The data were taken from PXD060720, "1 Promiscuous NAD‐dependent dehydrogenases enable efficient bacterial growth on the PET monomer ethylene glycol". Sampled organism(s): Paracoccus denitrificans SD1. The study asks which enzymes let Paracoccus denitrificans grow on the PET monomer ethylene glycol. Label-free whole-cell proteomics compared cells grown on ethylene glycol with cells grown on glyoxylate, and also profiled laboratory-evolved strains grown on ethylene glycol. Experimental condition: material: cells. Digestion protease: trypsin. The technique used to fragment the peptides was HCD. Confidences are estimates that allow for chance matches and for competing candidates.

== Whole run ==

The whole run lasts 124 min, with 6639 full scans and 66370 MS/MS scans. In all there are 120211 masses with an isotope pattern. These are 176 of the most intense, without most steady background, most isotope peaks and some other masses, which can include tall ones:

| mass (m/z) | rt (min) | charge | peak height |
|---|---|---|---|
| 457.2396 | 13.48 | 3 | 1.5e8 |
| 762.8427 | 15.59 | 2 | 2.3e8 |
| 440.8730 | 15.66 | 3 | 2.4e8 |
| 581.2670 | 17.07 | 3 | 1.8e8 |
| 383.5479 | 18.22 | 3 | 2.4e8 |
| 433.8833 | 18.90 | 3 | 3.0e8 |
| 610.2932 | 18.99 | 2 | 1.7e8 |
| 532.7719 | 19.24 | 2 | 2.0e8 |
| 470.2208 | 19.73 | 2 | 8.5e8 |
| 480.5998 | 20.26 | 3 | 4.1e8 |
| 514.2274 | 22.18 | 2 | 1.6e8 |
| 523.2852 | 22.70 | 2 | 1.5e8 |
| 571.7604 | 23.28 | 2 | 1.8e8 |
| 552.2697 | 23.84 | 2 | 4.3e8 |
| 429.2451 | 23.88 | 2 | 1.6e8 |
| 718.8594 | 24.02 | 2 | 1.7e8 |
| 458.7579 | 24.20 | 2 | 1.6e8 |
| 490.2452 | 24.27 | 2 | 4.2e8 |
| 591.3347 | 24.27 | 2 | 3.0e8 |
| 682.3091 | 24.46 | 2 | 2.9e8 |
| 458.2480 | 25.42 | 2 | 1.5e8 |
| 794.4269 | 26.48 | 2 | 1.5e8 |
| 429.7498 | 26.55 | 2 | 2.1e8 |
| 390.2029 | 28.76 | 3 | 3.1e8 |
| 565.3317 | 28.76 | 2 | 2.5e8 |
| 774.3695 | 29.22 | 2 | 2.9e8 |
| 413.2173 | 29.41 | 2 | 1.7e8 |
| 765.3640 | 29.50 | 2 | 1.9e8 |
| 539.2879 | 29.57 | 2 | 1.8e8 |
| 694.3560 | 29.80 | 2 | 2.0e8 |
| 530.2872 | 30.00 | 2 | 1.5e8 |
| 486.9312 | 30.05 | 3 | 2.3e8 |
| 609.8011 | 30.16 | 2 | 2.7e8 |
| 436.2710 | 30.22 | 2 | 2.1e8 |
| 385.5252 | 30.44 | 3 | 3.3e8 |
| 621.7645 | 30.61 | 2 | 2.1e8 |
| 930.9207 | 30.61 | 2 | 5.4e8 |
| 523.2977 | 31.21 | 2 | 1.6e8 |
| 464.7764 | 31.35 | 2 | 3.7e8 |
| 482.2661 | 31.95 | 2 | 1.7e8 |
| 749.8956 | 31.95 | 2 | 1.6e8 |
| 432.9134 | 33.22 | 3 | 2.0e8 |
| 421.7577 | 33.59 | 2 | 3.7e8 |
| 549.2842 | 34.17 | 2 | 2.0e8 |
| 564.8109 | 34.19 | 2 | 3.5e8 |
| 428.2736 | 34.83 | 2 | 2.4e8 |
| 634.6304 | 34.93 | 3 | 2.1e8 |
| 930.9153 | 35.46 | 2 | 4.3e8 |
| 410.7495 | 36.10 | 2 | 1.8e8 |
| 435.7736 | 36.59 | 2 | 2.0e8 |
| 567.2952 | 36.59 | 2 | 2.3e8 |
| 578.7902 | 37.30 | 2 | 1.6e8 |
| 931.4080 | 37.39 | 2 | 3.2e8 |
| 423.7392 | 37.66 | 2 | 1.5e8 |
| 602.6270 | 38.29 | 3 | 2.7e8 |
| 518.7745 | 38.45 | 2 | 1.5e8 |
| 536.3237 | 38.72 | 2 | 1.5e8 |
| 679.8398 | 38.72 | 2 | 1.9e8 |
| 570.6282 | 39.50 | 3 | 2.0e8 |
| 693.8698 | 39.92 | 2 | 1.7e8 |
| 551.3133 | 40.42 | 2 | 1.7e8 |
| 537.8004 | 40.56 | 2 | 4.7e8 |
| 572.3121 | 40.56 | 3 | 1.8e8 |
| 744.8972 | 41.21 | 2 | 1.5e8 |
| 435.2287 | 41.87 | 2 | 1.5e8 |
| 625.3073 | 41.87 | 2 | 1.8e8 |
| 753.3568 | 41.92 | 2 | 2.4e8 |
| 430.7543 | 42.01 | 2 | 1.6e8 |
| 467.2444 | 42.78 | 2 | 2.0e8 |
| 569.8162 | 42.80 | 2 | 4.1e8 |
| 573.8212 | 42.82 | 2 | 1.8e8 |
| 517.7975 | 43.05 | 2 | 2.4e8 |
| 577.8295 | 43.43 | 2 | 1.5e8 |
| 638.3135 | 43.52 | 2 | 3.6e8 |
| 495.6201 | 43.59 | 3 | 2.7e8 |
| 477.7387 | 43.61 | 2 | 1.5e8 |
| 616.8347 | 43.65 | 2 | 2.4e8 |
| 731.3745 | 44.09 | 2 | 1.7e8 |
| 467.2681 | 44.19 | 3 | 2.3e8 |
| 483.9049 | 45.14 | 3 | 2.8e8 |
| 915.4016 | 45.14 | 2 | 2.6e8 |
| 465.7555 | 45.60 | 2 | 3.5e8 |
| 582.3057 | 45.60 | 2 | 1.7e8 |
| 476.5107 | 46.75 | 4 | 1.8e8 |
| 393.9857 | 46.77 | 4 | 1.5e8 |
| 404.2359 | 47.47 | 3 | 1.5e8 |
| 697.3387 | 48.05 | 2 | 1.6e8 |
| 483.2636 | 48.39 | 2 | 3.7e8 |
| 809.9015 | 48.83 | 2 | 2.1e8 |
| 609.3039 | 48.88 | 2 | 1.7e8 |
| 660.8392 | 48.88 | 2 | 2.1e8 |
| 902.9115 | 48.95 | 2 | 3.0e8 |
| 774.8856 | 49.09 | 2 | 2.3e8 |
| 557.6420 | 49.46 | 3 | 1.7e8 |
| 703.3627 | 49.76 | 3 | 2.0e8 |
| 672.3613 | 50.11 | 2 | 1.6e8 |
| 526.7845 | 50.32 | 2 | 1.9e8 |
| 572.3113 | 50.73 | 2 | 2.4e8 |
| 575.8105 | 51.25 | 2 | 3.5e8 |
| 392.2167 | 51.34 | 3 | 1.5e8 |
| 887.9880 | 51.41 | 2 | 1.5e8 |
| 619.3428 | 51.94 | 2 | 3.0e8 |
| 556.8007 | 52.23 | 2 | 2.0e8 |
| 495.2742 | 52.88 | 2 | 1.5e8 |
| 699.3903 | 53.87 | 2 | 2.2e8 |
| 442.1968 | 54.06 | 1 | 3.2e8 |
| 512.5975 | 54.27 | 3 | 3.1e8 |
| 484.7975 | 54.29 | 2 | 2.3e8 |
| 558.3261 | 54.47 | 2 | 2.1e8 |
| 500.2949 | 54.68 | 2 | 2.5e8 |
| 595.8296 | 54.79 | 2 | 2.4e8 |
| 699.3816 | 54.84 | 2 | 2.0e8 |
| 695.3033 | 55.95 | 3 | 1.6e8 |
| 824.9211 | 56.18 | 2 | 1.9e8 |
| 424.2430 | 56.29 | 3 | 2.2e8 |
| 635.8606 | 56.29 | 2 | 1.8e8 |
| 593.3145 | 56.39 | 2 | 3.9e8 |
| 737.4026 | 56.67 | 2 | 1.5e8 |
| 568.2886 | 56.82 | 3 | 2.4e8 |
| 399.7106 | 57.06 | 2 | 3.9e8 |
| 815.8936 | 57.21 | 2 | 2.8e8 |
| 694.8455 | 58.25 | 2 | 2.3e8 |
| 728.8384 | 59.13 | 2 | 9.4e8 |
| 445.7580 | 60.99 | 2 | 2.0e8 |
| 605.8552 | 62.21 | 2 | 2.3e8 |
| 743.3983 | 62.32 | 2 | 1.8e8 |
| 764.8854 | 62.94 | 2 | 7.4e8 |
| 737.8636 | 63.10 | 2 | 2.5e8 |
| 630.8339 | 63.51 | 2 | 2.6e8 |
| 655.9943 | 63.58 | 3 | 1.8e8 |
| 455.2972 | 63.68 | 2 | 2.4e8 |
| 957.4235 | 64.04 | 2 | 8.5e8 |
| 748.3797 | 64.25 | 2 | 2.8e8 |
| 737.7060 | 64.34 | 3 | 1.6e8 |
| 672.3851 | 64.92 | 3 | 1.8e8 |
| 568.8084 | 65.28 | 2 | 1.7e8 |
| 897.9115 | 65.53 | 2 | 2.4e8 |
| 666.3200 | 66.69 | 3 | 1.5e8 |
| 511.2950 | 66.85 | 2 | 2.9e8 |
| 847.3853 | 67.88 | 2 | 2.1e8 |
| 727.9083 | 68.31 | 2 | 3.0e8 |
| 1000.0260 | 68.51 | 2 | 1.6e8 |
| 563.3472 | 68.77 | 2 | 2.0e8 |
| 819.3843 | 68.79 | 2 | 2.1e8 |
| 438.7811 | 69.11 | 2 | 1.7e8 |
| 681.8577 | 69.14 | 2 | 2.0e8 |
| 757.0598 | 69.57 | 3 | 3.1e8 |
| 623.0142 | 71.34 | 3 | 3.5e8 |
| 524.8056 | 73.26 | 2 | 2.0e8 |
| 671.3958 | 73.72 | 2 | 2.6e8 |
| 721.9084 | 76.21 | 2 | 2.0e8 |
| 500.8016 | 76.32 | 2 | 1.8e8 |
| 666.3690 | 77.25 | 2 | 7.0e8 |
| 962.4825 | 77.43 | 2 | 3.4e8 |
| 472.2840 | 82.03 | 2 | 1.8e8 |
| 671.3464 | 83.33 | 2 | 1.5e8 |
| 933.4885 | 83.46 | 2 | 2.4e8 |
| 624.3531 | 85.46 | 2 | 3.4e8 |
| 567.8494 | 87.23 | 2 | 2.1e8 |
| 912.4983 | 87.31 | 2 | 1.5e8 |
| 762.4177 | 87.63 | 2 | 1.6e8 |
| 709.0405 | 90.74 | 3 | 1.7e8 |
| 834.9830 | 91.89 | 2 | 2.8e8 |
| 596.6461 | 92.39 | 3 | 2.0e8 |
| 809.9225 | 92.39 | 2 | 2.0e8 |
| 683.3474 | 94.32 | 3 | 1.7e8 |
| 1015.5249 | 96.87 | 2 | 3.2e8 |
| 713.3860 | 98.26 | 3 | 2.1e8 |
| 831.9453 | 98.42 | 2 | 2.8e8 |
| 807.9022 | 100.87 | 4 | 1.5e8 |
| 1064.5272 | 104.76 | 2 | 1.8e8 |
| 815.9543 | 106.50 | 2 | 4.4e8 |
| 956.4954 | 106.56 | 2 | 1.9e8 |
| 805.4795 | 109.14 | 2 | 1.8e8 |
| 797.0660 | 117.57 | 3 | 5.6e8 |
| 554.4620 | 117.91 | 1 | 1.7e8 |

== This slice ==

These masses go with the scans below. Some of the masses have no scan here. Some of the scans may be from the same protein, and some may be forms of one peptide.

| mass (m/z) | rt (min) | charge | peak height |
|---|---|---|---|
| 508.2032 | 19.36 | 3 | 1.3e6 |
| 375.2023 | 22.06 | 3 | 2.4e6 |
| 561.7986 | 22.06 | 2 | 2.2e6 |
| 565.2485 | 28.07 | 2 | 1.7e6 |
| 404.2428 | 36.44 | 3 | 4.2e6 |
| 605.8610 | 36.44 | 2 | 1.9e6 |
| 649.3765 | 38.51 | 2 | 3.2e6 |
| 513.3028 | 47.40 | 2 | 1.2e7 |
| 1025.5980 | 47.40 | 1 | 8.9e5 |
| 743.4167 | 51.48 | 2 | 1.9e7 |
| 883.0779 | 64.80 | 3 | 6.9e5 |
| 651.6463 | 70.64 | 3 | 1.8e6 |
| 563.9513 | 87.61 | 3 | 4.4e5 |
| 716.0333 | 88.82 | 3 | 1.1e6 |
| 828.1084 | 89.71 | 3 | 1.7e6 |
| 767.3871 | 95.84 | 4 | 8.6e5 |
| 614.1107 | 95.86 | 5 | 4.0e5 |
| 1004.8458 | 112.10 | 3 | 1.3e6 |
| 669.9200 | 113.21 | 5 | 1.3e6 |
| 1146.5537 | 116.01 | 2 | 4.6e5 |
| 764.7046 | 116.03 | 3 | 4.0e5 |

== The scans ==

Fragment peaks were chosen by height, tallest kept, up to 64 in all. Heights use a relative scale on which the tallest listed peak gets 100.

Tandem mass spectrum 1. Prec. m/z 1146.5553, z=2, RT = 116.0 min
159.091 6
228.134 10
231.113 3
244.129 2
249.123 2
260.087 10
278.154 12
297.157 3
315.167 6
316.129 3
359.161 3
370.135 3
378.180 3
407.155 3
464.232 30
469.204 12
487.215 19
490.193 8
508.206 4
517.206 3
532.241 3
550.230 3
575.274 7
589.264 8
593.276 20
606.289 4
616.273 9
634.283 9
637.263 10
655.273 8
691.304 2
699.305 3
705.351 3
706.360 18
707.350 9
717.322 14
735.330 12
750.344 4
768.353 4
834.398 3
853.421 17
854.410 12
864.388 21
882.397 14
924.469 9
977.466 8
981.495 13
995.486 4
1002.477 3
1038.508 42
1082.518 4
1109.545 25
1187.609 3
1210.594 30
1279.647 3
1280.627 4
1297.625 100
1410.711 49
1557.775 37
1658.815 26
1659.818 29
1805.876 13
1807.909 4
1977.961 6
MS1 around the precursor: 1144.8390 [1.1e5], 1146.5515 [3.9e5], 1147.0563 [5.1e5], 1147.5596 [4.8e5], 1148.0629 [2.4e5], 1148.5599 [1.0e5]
Peak identities: 278.154 is y2; 464.232 is y3; 593.276 is y4; 706.360 is y5; 853.421 is y6; 924.469 is y7; 981.495 is y8; 1038.508 is y9; 1109.545 is y10; 1210.594 is y11; 1297.625 is y12; 1410.711 is y13; 1557.775 is y14; 1658.815 is y15; 1805.876 is y16; 1977.961 is y18; 228.134 is b3; 315.167 is b4; 487.215 is b6; 634.283 is b7; 735.330 is b8; 882.397 is b9; 995.486 is b10; 1082.518 is b11; 297.157 is b4-H2O; 469.204 is b6-H2O; 616.273 is b7-H2O; 717.322 is b8-H2O; 864.388 is b9-H2O; 977.466 is b10-H2O; 606.289 is a7; 854.410 is a9; 231.113 is internal FT-H2O; 244.129 is internal GVS; 249.123 is internal FT; 260.087 is internal SGD; 316.129 is internal EW; 407.155 is internal SGDF; 159.091 is imm. W; 1659.818 is y15 isotope
Candidate: AGVSGDFTFISTAGGAFLEWMK - secure, 99%

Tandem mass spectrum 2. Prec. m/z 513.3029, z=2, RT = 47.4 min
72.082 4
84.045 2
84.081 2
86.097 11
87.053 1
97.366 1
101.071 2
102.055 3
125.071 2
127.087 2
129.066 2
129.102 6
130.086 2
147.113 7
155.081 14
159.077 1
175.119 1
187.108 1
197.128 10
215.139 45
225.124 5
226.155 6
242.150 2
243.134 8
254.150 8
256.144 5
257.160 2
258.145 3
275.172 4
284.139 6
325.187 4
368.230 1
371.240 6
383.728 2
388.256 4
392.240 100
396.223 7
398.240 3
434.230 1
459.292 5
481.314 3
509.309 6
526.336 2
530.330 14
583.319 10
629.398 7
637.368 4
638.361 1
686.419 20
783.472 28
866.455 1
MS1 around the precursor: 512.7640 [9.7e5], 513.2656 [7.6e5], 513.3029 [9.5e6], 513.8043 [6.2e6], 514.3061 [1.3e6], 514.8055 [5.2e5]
Peak identities: 147.113 is y1; 275.172 is y2; 388.256 is y3; 459.292 is y4; 530.330 is y5; 629.398 is y6; 686.419 is y7; 783.472 is y8; 392.240 is y8++; 243.134 is b2; 129.102 is y1-H2O; 130.086 is y1-NH3; 257.160 is y2-H2O; 258.145 is y2-NH3; 383.728 is y8-NH3++; 225.124 is b2-H2O; 102.055 is a1; 215.139 is a2; 127.087 is internal PG-CO; 155.081 is internal PG; 242.150 is internal LQ; 254.150 is internal PGV; 325.187 is internal PGVA; 396.223 is internal PGVAA; 509.309 is internal PGVAAL; 72.082 is imm. V; 84.045 is imm. E-H2O; 84.081 is imm. K-NH3; 86.097 is imm. L/I; 101.071 is imm. Q
Candidate: ELPGVAALQK - secure, 99%

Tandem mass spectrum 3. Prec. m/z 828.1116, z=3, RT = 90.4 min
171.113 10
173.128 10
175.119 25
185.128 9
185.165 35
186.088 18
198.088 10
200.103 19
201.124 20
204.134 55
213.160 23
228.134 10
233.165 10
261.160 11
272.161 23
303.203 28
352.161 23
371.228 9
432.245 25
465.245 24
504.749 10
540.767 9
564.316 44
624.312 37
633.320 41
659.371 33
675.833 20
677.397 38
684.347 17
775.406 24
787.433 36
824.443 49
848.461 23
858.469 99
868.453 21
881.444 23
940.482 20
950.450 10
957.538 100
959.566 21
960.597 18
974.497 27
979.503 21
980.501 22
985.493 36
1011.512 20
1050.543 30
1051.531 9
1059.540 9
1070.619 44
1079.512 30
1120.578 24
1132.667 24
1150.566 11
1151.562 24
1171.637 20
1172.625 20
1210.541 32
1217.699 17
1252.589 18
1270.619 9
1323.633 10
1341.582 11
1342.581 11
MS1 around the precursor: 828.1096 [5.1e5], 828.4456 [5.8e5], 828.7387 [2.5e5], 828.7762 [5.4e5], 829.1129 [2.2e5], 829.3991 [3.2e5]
Peak identities: 204.134 is y2; 303.203 is y3; 432.245 is y4; 659.371 is y6; 787.433 is y7; 858.469 is y8; 957.538 is y9; 1070.619 is y10; 1217.699 is y11; 352.161 is b3; 465.245 is b4; 564.316 is b5; 677.397 is b6; 848.461 is b9; 979.503 is b10; 1050.543 is b11; 633.320 is b13++; 624.312 is b13-H2O++; 171.113 is internal IG; 185.165 is internal LV-CO; 186.088 is internal AN; 200.103 is internal AQ; 213.160 is internal LV; 228.134 is internal NI; 233.165 is internal FL-CO; 261.160 is internal FL; 980.501 is b10 isotope
Candidate: VDHLVIGGGMANTFLVAQNIEVGK - secure, 99%

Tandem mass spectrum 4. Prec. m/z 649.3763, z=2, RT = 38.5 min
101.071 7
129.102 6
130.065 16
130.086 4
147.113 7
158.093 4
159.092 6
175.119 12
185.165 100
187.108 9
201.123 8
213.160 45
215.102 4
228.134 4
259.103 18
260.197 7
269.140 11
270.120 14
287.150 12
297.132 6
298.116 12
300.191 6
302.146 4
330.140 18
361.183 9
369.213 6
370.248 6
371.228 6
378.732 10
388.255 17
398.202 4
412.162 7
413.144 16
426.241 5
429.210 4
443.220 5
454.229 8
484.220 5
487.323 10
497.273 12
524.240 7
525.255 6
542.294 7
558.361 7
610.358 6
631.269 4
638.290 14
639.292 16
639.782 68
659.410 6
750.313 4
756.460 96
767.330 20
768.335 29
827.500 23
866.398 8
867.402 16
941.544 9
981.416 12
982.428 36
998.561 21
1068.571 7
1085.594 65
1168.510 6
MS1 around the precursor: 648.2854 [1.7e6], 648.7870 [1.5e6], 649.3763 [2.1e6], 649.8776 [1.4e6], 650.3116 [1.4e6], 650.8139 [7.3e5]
Peak identities: 147.113 is y1; 260.197 is y2; 388.255 is y3; 487.323 is y4; 558.361 is y5; 659.410 is y6; 756.460 is y7; 378.732 is y7++; 827.500 is y8; 941.544 is y9; 998.561 is y10; 1085.594 is y11; 213.160 is b2; 300.191 is b3; 542.294 is b6; 129.102 is y1-H2O; 130.086 is y1-NH3; 371.228 is y3-NH3; 1068.571 is y11-NH3; 454.229 is b5-NH3; 185.165 is a2; 201.123 is internal LS; 228.134 is internal VQ; 259.103 is internal SGN; 330.140 is internal SGNA; 369.213 is internal PTAV; 497.273 is internal PTAVQ; 610.358 is internal PTAVQL; 101.071 is imm. Q
Candidate: VLSGNAPTAVQLK - secure, 99%
Likely interfering peptide: QWDVENYGER (2+), giving 175.119 is y1; 361.183 is y3; 638.290 is y5; 767.330 is y6; 866.398 is y7

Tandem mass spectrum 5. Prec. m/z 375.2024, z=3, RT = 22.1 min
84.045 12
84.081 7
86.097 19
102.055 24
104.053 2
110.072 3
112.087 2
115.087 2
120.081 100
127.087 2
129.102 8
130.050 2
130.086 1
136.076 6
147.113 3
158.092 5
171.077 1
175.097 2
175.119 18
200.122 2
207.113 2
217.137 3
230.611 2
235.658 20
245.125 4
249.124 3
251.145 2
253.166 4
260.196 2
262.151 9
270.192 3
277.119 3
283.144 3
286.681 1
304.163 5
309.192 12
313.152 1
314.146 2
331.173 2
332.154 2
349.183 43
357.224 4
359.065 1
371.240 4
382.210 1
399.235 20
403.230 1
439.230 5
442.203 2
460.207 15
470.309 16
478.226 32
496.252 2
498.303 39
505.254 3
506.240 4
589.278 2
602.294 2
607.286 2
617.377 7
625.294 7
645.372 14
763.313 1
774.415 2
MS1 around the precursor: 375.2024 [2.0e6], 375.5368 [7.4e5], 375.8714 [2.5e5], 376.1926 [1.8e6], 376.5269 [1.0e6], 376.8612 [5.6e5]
Peak identities: 175.119 is y1; 262.151 is y2; 349.183 is y3; 175.097 is y3++; 478.226 is y4; 625.294 is y5; 313.152 is y5++; 505.254 is y8++; 270.192 is b2; 399.235 is b3; 200.122 is b3++; 498.303 is b4; 645.372 is b5; 774.415 is b6; 158.092 is y1-NH3; 245.125 is y2-NH3; 331.173 is y3-H2O; 332.154 is y3-NH3; 230.611 is y4-H2O++; 607.286 is y5-H2O; 496.252 is y8-H2O++; 253.166 is b2-NH3; 127.087 is b2-NH3++; 382.210 is b3-NH3; 371.240 is a3; 470.309 is a4; 617.377 is a5; 249.124 is internal FE-CO; 277.119 is internal FE; 84.045 is imm. E-H2O; 86.097 is imm. L/I; 102.055 is imm. E; 112.087 is imm. R-NH3; 120.081 is imm. F
Candidate: IREVFESSR as its M+1 isotope - secure, 99%

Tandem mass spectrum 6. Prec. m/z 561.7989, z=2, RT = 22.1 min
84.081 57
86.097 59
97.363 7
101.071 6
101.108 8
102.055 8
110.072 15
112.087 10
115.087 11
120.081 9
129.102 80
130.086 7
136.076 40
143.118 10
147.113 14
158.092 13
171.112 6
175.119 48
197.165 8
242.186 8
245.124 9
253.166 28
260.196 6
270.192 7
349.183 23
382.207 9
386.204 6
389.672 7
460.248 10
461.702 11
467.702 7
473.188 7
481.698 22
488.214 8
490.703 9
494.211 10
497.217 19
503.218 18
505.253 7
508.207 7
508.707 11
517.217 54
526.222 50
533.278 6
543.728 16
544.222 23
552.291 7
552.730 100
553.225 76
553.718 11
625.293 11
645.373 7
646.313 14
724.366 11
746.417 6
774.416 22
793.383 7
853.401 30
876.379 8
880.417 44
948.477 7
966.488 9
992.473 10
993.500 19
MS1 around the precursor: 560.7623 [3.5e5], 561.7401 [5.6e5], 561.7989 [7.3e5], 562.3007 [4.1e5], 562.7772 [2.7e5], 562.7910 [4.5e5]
Peak identities: 175.119 is y1; 349.183 is y3; 625.293 is y5; 724.366 is y6; 853.401 is y7; 505.253 is y8++; 270.192 is b2; 645.373 is b5; 774.416 is b6; 948.477 is b8; 158.092 is y1-NH3; 245.124 is y2-NH3; 992.473 is y8-NH3; 253.166 is b2-NH3; 382.207 is b3-NH3; 746.417 is a6; 86.097 is imm. L/I; 102.055 is imm. E; 112.087 is imm. R-NH3; 120.081 is imm. F
Candidate: IREVFESSR - secure, 99%

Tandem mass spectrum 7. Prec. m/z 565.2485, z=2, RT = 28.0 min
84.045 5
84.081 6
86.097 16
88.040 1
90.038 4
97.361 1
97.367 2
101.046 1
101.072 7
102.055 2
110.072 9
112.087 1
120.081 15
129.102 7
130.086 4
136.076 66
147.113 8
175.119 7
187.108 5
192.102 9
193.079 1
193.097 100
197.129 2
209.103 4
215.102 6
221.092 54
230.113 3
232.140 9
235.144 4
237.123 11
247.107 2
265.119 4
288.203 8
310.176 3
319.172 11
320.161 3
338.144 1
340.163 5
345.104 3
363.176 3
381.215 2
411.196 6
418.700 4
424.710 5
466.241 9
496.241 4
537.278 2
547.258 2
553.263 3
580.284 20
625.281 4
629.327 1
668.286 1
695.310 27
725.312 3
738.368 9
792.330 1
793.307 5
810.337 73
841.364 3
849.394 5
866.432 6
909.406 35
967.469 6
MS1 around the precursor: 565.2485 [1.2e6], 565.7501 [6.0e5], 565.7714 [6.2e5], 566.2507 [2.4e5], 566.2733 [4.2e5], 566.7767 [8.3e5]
Peak identities: 175.119 is y1; 232.140 is y2; 319.172 is y3; 466.241 is y4; 580.284 is y5; 695.310 is y6; 810.337 is y7; 909.406 is y8; 221.092 is b2; 320.161 is b3; 792.330 is y7-H2O; 193.097 is a2; 187.108 is internal VD-CO; 215.102 is internal VD; 345.104 is internal DDN; 88.040 is imm. D; 112.087 is imm. R-NH3; 120.081 is imm. F; 136.076 is imm. Y
Candidate: GYVDDNFSGR - secure, 99%

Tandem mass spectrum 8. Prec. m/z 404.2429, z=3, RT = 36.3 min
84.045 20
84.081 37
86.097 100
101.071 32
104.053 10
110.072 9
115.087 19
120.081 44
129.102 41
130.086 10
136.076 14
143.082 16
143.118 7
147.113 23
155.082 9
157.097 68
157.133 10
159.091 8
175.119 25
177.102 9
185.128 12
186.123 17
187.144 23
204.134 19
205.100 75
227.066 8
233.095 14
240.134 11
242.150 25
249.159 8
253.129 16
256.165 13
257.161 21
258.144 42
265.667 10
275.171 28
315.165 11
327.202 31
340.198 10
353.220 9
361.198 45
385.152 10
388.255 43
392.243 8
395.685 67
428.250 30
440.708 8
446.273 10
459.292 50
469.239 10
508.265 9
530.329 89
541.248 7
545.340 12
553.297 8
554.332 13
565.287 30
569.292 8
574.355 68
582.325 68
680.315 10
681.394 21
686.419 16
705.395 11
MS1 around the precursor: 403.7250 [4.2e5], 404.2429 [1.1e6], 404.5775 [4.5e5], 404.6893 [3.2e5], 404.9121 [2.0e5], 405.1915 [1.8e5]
Compared with scan 2, this peptide measures about 185.12 Da heavier. The peaks in common include scan 2's y1, y2, y3, y4, y5, y7 and y8++. Shifted by that mass: scan 2's b2 to 428.250 (b4 here).
Peak identities: 147.113 is y1; 275.171 is y2; 388.255 is y3; 459.292 is y4; 530.329 is y5; 265.667 is y5++; 686.419 is y7; 392.243 is y8++; 186.123 is b2; 315.165 is b3; 428.250 is b4; 582.325 is b6; 681.394 is b7; 129.102 is y1-H2O; 130.086 is y1-NH3; 257.161 is y2-H2O; 258.144 is y2-NH3; 554.332 is a6; 242.150 is internal VAA; 256.165 is internal AAL; 84.045 is imm. E-H2O; 84.081 is imm. K-NH3; 86.097 is imm. L/I; 101.071 is imm. Q
Candidate: GKELPGVAALQK - secure, 99%

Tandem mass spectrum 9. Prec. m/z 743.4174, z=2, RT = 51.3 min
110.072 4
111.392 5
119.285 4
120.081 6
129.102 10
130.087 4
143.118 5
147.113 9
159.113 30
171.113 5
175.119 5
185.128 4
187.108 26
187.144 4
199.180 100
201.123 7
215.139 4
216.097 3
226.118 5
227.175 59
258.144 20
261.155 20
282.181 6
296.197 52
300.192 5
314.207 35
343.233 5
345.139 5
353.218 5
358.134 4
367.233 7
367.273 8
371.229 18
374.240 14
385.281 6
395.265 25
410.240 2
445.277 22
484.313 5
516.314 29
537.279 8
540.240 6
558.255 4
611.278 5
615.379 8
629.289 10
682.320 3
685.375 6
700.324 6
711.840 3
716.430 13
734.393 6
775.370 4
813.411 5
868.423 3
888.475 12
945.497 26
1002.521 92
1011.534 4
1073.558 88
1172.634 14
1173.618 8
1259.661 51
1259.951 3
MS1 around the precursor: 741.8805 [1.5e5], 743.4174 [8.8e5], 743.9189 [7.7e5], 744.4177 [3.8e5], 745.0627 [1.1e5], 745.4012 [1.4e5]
Peak identities: 147.113 is y1; 261.155 is y2; 374.240 is y3; 445.277 is y4; 516.314 is y5; 615.379 is y6; 716.430 is y7; 888.475 is y9; 945.497 is y10; 1002.521 is y11; 1073.558 is y12; 537.279 is y12++; 1172.634 is y13; 1259.661 is y14; 227.175 is b2; 314.207 is b3; 484.313 is b5; 129.102 is y1-H2O; 130.087 is y1-NH3; 296.197 is b3-H2O; 395.265 is b4-H2O; 199.180 is a2; 143.118 is internal VA-CO; 159.113 is internal SV-CO; 171.113 is internal VA; 185.128 is internal AL; 187.108 is internal SV; 201.123 is internal IS; 258.144 is internal SVA; 282.181 is internal ISV-H2O; 300.192 is internal ISV; 371.229 is internal ISVA
Candidate: LISVAGGGDTVAALNK - secure, 99%

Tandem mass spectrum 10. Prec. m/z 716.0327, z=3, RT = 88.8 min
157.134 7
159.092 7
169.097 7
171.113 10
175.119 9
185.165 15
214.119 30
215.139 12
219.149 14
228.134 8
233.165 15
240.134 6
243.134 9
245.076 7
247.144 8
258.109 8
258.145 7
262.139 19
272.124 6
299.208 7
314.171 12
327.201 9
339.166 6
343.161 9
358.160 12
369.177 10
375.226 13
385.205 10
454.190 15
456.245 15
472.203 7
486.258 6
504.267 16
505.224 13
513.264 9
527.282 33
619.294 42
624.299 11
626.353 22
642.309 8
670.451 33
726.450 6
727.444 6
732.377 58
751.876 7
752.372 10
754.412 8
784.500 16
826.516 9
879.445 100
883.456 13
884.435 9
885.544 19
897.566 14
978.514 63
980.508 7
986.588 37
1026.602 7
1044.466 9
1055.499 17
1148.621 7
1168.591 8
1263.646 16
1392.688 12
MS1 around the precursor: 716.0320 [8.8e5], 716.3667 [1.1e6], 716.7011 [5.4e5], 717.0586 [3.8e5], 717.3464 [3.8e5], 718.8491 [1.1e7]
Peak identities: none
Candidate: no confident match

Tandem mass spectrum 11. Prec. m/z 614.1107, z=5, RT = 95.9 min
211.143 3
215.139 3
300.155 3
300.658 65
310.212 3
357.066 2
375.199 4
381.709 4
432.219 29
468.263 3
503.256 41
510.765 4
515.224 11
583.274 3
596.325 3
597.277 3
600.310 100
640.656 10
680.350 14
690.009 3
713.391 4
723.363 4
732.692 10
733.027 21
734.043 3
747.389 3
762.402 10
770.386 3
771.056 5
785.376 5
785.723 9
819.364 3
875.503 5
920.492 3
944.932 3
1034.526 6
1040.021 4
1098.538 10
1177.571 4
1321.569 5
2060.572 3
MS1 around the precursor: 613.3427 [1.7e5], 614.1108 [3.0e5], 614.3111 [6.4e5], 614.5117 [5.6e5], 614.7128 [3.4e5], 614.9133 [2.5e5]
Peak identities: 375.199 is y3; 432.219 is y4; 503.256 is y5; 600.310 is y6; 300.658 is y6++; 713.391 is y7; 1177.571 is b21++; 785.376 is b21+++; 211.143 is internal PL; 310.212 is internal PLV
Candidate: ASPLVHLSDIPMLHWHGEGFELPAGAER - uncertain, 60%; or something else - uncertain, 40%

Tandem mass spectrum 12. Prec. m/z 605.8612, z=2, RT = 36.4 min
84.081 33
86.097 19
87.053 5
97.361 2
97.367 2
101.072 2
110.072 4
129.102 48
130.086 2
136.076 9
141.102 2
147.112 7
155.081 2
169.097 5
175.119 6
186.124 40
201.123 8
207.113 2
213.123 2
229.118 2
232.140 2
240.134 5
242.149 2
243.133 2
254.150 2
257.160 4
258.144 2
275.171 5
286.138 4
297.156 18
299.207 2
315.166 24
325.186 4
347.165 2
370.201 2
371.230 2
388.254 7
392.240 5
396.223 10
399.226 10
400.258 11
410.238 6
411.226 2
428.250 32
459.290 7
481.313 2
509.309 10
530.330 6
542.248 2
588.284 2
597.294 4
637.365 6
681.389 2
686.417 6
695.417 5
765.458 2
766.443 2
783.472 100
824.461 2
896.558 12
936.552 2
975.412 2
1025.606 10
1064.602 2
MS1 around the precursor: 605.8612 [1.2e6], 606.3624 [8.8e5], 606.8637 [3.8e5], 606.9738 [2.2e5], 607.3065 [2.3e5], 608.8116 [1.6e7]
The same neutral mass as scan 8, at another charge and at about the same time. Shared peaks include that scan's b7, y1, y2, y3, y4, y5, y7 and y8++.
Peak identities: 147.112 is y1; 275.171 is y2; 388.254 is y3; 459.290 is y4; 530.330 is y5; 686.417 is y7; 783.472 is y8; 392.240 is y8++; 896.558 is y9; 1025.606 is y10; 186.124 is b2; 315.166 is b3; 428.250 is b4; 681.389 is b7; 936.552 is b10; 1064.602 is b11; 129.102 is y1-H2O; 130.086 is y1-NH3; 257.160 is y2-H2O; 258.144 is y2-NH3; 371.230 is y3-NH3; 766.443 is y8-NH3; 169.097 is b2-NH3; 297.156 is b3-H2O; 410.238 is b4-H2O; 411.226 is b4-NH3; 400.258 is a4; 155.081 is internal PG; 242.149 is internal LQ; 243.133 is internal EL; 254.150 is internal PGV; 325.186 is internal PGVA; 396.223 is internal PGVAA; 509.309 is internal PGVAAL; 84.081 is imm. K-NH3; 86.097 is imm. L/I; 101.072 is imm. Q
Candidate: GKELPGVAALQK - secure, 99%

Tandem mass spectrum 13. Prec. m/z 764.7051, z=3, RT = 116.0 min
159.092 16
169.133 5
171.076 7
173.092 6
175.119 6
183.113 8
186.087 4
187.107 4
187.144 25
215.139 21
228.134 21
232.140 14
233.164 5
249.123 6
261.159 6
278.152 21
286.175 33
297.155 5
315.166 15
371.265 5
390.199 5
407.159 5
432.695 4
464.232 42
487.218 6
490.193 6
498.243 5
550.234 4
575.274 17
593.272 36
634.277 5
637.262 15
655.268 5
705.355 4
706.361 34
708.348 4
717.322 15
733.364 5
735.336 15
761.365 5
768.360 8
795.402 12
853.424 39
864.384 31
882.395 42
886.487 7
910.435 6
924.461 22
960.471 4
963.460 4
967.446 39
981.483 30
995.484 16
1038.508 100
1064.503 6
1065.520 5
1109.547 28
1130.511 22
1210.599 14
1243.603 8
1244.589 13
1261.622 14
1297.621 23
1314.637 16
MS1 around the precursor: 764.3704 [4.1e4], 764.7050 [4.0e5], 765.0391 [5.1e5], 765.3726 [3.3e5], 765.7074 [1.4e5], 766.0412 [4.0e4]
Same neutral mass as scan 1, at another charge and at about the same time. The peaks in common include scan 1's y5, y6, y7, y8, y9, y10, y11 and y12.
Peak identities: 278.152 is y2; 464.232 is y3; 593.272 is y4; 706.361 is y5; 853.424 is y6; 924.461 is y7; 981.483 is y8; 1038.508 is y9; 1109.547 is y10; 1210.599 is y11; 1297.621 is y12; 228.134 is b3; 315.166 is b4; 487.218 is b6; 634.277 is b7; 735.336 is b8; 882.395 is b9; 995.484 is b10; 575.274 is y4-H2O; 963.460 is y8-H2O; 297.155 is b4-H2O; 717.322 is b8-H2O; 864.384 is b9-H2O; 1064.503 is b11-H2O; 173.092 is internal TA; 186.087 is internal AGG; 187.107 is internal VS; 233.164 is internal FI-CO; 249.123 is internal FT; 261.159 is internal FI; 390.199 is internal FLE; 407.159 is internal SGDF; 159.092 is imm. W
Candidate: AGVSGDFTFISTAGGAFLEWMK - secure, 99%

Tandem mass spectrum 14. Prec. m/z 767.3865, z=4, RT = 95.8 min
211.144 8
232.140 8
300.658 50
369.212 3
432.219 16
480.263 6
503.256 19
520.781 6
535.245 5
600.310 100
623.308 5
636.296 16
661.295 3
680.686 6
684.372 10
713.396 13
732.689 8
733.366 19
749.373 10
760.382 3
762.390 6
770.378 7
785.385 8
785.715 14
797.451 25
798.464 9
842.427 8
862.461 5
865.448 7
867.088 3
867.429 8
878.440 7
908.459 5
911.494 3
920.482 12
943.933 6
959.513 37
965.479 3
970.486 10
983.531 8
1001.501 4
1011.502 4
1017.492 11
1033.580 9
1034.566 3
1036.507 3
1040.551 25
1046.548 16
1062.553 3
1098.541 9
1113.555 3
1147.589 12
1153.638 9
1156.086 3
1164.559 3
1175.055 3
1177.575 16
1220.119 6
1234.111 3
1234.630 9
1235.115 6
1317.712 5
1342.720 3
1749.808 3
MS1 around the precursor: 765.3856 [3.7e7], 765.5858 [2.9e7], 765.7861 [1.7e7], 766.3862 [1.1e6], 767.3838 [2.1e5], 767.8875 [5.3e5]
Peak identities: 432.219 is y4; 503.256 is y5; 600.310 is y6; 300.658 is y6++; 713.396 is y7; 842.427 is y8; 1017.492 is y18++; 1175.055 is y21++; 867.088 is y23+++; 369.212 is b4; 920.482 is b9; 1177.575 is b21++; 785.385 is b21+++; 1234.111 is b22++; 211.144 is internal PL; 785.715 is b21+++ isotope; 867.429 is y23+++ isotope
Candidate: ASPLVHLSDIPMLHWHGEGFELPAGAER - probable, 90%
Likely interfering peptide: RVLDAEIWGLTSPLLTTSDGR (3+), giving 232.140 is y2; 535.245 is y5; 636.296 is y6; 749.373 is y7; 797.451 is b7; 862.461 is y8; 959.513 is y9; 983.531 is b8; 1040.551 is b9; 1046.548 is y10; 1147.589 is y11; 1153.638 is b10

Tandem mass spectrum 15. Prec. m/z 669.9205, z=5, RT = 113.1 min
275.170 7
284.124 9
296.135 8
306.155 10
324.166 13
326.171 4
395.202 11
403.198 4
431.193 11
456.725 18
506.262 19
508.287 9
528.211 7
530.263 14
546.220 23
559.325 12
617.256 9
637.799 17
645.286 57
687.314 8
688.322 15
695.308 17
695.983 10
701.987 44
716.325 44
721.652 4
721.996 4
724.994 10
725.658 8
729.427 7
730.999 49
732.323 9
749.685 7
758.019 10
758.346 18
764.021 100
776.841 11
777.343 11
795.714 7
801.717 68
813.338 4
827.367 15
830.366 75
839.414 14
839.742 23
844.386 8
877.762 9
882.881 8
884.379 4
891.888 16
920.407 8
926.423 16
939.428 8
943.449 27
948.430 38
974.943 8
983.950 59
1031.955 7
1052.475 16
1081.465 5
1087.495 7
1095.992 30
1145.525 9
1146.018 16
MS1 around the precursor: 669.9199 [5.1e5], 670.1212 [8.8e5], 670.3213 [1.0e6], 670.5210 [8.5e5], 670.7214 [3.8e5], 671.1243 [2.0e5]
Peak identities: none
Candidate: unidentified

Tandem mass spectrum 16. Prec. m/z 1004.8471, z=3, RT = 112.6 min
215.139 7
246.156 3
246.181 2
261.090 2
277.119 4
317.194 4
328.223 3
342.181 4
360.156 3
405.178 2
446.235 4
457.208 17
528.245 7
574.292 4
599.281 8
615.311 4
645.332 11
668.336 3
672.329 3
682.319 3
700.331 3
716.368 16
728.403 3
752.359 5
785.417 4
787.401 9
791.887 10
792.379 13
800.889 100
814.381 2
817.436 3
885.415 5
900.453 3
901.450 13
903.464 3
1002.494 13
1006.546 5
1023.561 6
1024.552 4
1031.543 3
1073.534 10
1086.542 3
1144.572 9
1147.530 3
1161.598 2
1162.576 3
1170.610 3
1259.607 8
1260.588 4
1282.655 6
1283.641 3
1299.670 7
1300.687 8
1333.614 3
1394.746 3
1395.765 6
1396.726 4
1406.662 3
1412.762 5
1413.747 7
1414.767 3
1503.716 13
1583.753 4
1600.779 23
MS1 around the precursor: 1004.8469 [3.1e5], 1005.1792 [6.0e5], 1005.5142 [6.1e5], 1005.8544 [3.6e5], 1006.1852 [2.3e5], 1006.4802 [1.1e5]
Peak identities: 246.156 is y2; 317.194 is y3; 446.235 is y4; 574.292 is y5; 645.332 is y6; 716.368 is y7; 787.401 is y8; 901.450 is y9; 1002.494 is y10; 1073.534 is y11; 1144.572 is y12; 1259.607 is y13; 1406.662 is y14; 1503.716 is y15; 752.359 is y15++; 1600.779 is y16; 800.889 is y16++; 215.139 is b2; 328.223 is b3; 1023.561 is b10; 1299.670 is b12; 1412.762 is b13; 1583.753 is y16-NH3; 791.887 is y16-H2O++; 792.379 is y16-NH3++; 668.336 is b6-NH3; 1006.546 is b10-NH3; 1282.655 is b12-NH3; 1394.746 is b13-H2O; 277.119 is internal FE; 342.181 is internal PPF; 360.156 is internal PFD; 405.178 is internal GAFE; 457.208 is internal PPFD; 528.245 is internal PPFDA; 599.281 is internal PPFDAA; 615.311 is internal PLGAFE
Candidate: TLIWNGPLGAFEIPPFDAATNAAAQEAAR - secure, 99%

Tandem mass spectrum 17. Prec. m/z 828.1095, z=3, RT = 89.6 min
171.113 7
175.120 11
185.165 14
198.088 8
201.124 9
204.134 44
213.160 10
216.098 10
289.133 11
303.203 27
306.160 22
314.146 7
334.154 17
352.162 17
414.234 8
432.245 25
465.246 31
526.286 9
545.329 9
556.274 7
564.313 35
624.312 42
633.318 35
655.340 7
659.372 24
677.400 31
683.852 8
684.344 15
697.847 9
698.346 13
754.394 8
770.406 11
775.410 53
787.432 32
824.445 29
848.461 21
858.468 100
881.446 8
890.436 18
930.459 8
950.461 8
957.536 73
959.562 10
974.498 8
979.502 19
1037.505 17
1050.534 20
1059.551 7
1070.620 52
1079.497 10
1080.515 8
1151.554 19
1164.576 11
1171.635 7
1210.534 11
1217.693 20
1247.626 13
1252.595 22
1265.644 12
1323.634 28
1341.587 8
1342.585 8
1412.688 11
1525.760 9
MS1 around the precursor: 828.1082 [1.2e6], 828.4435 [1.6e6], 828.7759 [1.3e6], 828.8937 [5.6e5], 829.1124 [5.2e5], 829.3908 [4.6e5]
Same precursor as scan 3. Shared peaks include scan 3's y3, y4, y6, y7, y8, y9, y10 and y11.
Peak identities: 204.134 is y2; 303.203 is y3; 432.245 is y4; 545.329 is y5; 659.372 is y6; 787.432 is y7; 858.468 is y8; 957.536 is y9; 1070.620 is y10; 1217.693 is y11; 352.162 is b3; 465.246 is b4; 564.313 is b5; 677.400 is b6; 848.461 is b9; 979.502 is b10; 1050.534 is b11; 1164.576 is b12; 633.318 is b13++; 1412.688 is b14; 414.234 is y4-H2O; 770.406 is y7-NH3; 334.154 is b3-H2O; 1247.626 is b13-H2O; 624.312 is b13-H2O++; 697.847 is b14-H2O++; 698.346 is b14-NH3++; 754.394 is b15-H2O++; 171.113 is internal IG; 185.165 is internal LV-CO; 198.088 is internal NT-H2O; 213.160 is internal LV; 216.098 is internal NT; 314.146 is internal AQN
Candidate: VDHLVIGGGMANTFLVAQNIEVGK - secure, 99%
Likely interfering peptide: WFATNFDPEINFR (2+), giving 175.120 is y1; 775.410 is y6; 890.436 is y7; 1037.505 is y8; 1151.554 is y9; 1252.595 is y10; 1323.634 is y11

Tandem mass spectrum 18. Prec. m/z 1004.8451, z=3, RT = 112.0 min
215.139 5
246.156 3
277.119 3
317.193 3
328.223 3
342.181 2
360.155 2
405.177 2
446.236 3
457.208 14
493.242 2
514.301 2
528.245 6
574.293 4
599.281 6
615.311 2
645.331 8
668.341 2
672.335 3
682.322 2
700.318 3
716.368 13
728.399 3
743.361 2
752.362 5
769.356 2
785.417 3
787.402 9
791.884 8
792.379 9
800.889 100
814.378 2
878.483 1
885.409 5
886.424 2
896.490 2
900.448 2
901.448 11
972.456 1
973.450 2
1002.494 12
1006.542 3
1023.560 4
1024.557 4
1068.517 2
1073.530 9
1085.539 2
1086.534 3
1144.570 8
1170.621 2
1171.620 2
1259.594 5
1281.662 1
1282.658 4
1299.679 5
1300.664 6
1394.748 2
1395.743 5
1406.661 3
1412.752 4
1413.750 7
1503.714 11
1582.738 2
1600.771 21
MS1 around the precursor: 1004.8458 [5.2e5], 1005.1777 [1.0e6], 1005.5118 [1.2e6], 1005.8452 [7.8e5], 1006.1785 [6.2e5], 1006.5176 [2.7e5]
Same precursor as scan 16. Recurring here: that scan's y11, y12, y13, y14, y15, y15++, y16 and y16++.
Peak identities: 246.156 is y2; 317.193 is y3; 446.236 is y4; 574.293 is y5; 645.331 is y6; 716.368 is y7; 787.402 is y8; 901.448 is y9; 1002.494 is y10; 1073.530 is y11; 1144.570 is y12; 1259.594 is y13; 1406.661 is y14; 1503.714 is y15; 752.362 is y15++; 1600.771 is y16; 800.889 is y16++; 215.139 is b2; 328.223 is b3; 514.301 is b4; 1023.560 is b10; 1170.621 is b11; 1299.679 is b12; 1412.752 is b13; 493.242 is y10-NH3++; 743.361 is y15-H2O++; 791.884 is y16-H2O++; 792.379 is y16-NH3++; 668.341 is b6-NH3; 878.483 is b8-NH3; 1006.542 is b10-NH3; 1281.662 is b12-H2O; 1394.748 is b13-H2O; 277.119 is internal FE; 342.181 is internal PPF; 360.155 is internal PFD; 405.177 is internal GAFE; 457.208 is internal PPFD; 528.245 is internal PPFDA; 599.281 is internal PPFDAA; 615.311 is internal PLGAFE; 1024.557 is b10 isotope; 1171.620 is b11 isotope; 1413.750 is b13 isotope
Candidate: TLIWNGPLGAFEIPPFDAATNAAAQEAAR - secure, 99%

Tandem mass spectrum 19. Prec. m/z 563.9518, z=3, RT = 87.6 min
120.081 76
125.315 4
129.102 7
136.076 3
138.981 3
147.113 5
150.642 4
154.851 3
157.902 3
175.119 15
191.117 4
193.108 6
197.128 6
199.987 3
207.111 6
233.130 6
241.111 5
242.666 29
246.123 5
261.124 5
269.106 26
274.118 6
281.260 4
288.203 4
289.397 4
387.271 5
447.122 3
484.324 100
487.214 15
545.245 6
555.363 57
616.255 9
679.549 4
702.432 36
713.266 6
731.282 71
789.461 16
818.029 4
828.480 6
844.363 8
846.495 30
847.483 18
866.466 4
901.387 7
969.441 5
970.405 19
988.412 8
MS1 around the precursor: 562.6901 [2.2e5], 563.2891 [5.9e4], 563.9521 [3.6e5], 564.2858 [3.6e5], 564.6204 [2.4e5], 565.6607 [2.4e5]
Peak identities: 175.119 is y1; 288.203 is y2; 387.271 is y3; 484.324 is y4; 242.666 is y4++; 555.363 is y5; 702.432 is y6; 789.461 is y7; 269.106 is b2; 487.214 is b4; 616.255 is b5; 731.282 is b6; 844.363 is b7; 901.387 is b8; 988.412 is b9; 828.480 is y8-H2O; 713.266 is b6-H2O; 970.405 is b9-H2O; 241.111 is a2; 197.128 is internal PV; 120.081 is imm. F
Candidate: HMAFEDLGSFAPVLR - secure, 99%

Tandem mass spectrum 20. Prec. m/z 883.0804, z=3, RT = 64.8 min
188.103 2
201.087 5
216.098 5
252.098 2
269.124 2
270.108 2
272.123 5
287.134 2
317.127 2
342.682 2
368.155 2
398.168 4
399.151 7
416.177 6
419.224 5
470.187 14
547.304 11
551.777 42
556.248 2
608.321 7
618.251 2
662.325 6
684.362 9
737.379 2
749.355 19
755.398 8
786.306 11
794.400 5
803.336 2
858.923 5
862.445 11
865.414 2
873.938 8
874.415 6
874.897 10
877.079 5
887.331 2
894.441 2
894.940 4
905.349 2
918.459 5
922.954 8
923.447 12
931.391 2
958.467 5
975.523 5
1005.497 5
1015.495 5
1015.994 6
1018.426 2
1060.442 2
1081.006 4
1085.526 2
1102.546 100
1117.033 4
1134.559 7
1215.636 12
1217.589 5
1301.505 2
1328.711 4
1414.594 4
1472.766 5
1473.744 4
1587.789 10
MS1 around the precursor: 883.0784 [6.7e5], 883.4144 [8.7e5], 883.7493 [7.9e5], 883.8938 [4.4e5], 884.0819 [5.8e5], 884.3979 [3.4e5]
Peak identities: 547.304 is y5; 684.362 is y6; 342.682 is y6++; 755.398 is y7; 918.459 is y8; 1005.497 is y9; 1102.546 is y10; 551.777 is y10++; 1215.636 is y11; 608.321 is y11++; 1328.711 is y12; 1472.766 is y14; 1587.789 is y15; 794.400 is y15++; 858.923 is y16++; 894.441 is y17++; 922.954 is y18++; 958.467 is y19++; 1015.495 is y20++; 1081.006 is y21++; 216.098 is b2; 287.134 is b3; 416.177 is b4; 618.251 is b6; 803.336 is b8; 931.391 is b10; 1060.442 is b11; 1085.526 is y10-NH3; 269.124 is b3-H2O; 270.108 is b3-NH3; 398.168 is b4-H2O; 399.151 is b4-NH3; 470.187 is b5-NH3; 786.306 is b8-NH3; 1301.505 is b14-H2O; 1414.594 is b15-H2O; 188.103 is a2; 877.079 is precursor-H2O+++; 201.087 is internal AE; 272.123 is internal AEA; 317.127 is internal AMN; 556.248 is internal PSYAH; 894.940 is y17++ isotope; 1015.994 is y20++ isotope
Candidate: QSAEAMNAGAEN[Deamidated]GSLLPSYAHGMALR - probable, 85%; or something else - outside chance, 15%

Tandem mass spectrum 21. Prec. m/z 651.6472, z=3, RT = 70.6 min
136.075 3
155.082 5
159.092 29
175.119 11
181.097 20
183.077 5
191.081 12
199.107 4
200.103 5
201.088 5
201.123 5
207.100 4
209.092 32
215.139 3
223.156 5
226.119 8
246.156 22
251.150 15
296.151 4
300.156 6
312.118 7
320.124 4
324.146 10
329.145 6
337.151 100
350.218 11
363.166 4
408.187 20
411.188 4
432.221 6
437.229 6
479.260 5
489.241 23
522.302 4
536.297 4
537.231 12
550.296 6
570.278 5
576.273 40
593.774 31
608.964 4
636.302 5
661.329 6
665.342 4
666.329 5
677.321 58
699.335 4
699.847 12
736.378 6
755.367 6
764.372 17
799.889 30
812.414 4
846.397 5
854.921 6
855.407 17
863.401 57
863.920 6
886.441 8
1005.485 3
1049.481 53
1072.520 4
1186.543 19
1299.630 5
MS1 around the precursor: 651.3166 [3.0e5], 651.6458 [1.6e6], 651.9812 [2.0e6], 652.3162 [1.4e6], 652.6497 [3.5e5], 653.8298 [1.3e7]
Peak identities: 175.119 is y1; 246.156 is y2; 432.221 is y4; 489.241 is y5; 576.273 is y6; 677.321 is y7; 863.401 is y8; 1049.481 is y9; 1186.543 is y10; 593.774 is y10++; 1299.630 is y11; 699.847 is y12++; 764.372 is y13++; 799.889 is y14++; 863.920 is y15++; 755.367 is y13-H2O++; 854.921 is y15-H2O++; 855.407 is y15-NH3++; 209.092 is b2-H2O; 337.151 is b3-H2O; 408.187 is b4-H2O; 537.231 is b5-H2O; 636.302 is b6-H2O; 886.441 is b8-H2O; 1072.520 is b9-H2O; 199.107 is a2; 183.077 is internal AE-H2O; 200.103 is internal QA; 201.088 is internal AE; 223.156 is internal LH-CO; 226.119 is internal PQ; 251.150 is internal LH; 296.151 is internal HW-CO; 300.156 is internal AEV; 324.146 is internal HW; 329.145 is internal QAE; 350.218 is internal VLH; 437.229 is internal LHW; 479.260 is internal EVLH; 536.297 is internal VLHW; 159.092 is imm. W
Candidate: EPQAEVLHWWTSGGEAR - secure, 99%

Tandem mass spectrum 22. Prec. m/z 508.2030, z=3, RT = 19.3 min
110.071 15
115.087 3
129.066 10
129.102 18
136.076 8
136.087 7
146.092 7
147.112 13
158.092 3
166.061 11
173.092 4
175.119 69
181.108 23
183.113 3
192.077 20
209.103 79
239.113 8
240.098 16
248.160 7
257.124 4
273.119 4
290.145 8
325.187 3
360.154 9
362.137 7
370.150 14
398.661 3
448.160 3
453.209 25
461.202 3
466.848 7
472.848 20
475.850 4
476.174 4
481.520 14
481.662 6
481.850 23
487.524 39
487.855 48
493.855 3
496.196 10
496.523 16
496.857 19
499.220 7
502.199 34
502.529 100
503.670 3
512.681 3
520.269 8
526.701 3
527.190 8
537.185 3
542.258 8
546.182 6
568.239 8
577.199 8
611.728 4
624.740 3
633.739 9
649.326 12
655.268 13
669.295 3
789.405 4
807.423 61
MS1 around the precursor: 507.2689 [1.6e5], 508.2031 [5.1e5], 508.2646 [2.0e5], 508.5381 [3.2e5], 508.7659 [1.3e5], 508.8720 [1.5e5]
Peak identities: none
Candidate: no confident match

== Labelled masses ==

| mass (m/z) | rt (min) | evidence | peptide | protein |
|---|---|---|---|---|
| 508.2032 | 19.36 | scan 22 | not assigned | - |
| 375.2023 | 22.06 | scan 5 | IREVFESSR as its M+1 isotope | pgk |
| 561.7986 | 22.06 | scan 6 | IREVFESSR | pgk |
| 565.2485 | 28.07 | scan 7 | GYVDDNFSGR | Probable sugar-binding periplasmic protein (A1B7I1) |
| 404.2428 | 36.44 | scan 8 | GKELPGVAALQK | pgk |
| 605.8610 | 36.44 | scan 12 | GKELPGVAALQK | pgk |
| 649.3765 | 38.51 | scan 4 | VLSGNAPTAVQLK | Probable sugar-binding periplasmic protein (A1B7I1) |
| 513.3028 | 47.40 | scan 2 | ELPGVAALQK | pgk |
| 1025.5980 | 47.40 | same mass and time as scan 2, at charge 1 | ELPGVAALQK | pgk |
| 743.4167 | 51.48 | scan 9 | LISVAGGGDTVAALNK | pgk |
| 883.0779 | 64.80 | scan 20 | QSAEAMNAGAEN[Deamidated]GSLLPSYAHGMALR | Probable sugar-binding periplasmic protein (A1B7I1) |
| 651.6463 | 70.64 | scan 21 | EPQAEVLHWWTSGGEAR | Probable sugar-binding periplasmic protein (A1B7I1) |
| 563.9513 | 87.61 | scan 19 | HMAFEDLGSFAPVLR | Glutamine amidotransferase class-I (A1B1Z2) |
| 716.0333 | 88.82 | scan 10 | not assigned | - |
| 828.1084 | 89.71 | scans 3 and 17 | VDHLVIGGGMANTFLVAQNIEVGK | pgk |
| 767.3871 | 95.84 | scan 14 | ASPLVHLSDIPMLHWHGEGFELPAGAER | Glutamine amidotransferase class-I (A1B1Z2) |
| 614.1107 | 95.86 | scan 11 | ASPLVHLSDIPMLHWHGEGFELPAGAER (uncertain) | Glutamine amidotransferase class-I (A1B1Z2), if the peptide is right |
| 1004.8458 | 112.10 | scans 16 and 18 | TLIWNGPLGAFEIPPFDAATNAAAQEAAR | pgk |
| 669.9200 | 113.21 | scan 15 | not assigned | - |
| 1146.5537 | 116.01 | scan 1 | AGVSGDFTFISTAGGAFLEWMK | pgk |
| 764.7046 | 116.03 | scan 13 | AGVSGDFTFISTAGGAFLEWMK | pgk |

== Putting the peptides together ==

- Scans 1, 2, 3, 5, 6, 8, 9, 12, 13, 16, 17 and 18: 7 peptides of Phosphoglycerate kinase (pgk, A1B3B8). These scans cover residues 213-236, 304-341 and 348-397 of its 398 residues.
- Scans 4, 7, 20 and 21: 4 peptides of Probable sugar-binding periplasmic protein (Pden_3404, A1B7I1). These scans cover residues 22-38, 75-87, 234-243 and 352-377 of its 413 residues.
- Scans 14 and 19: 2 peptides of Glutamine amidotransferase class-I (Pden_1435, A1B1Z2). These scans cover residues 9-23 and 122-149 of its 231 residues. Scan 11 may belong here too.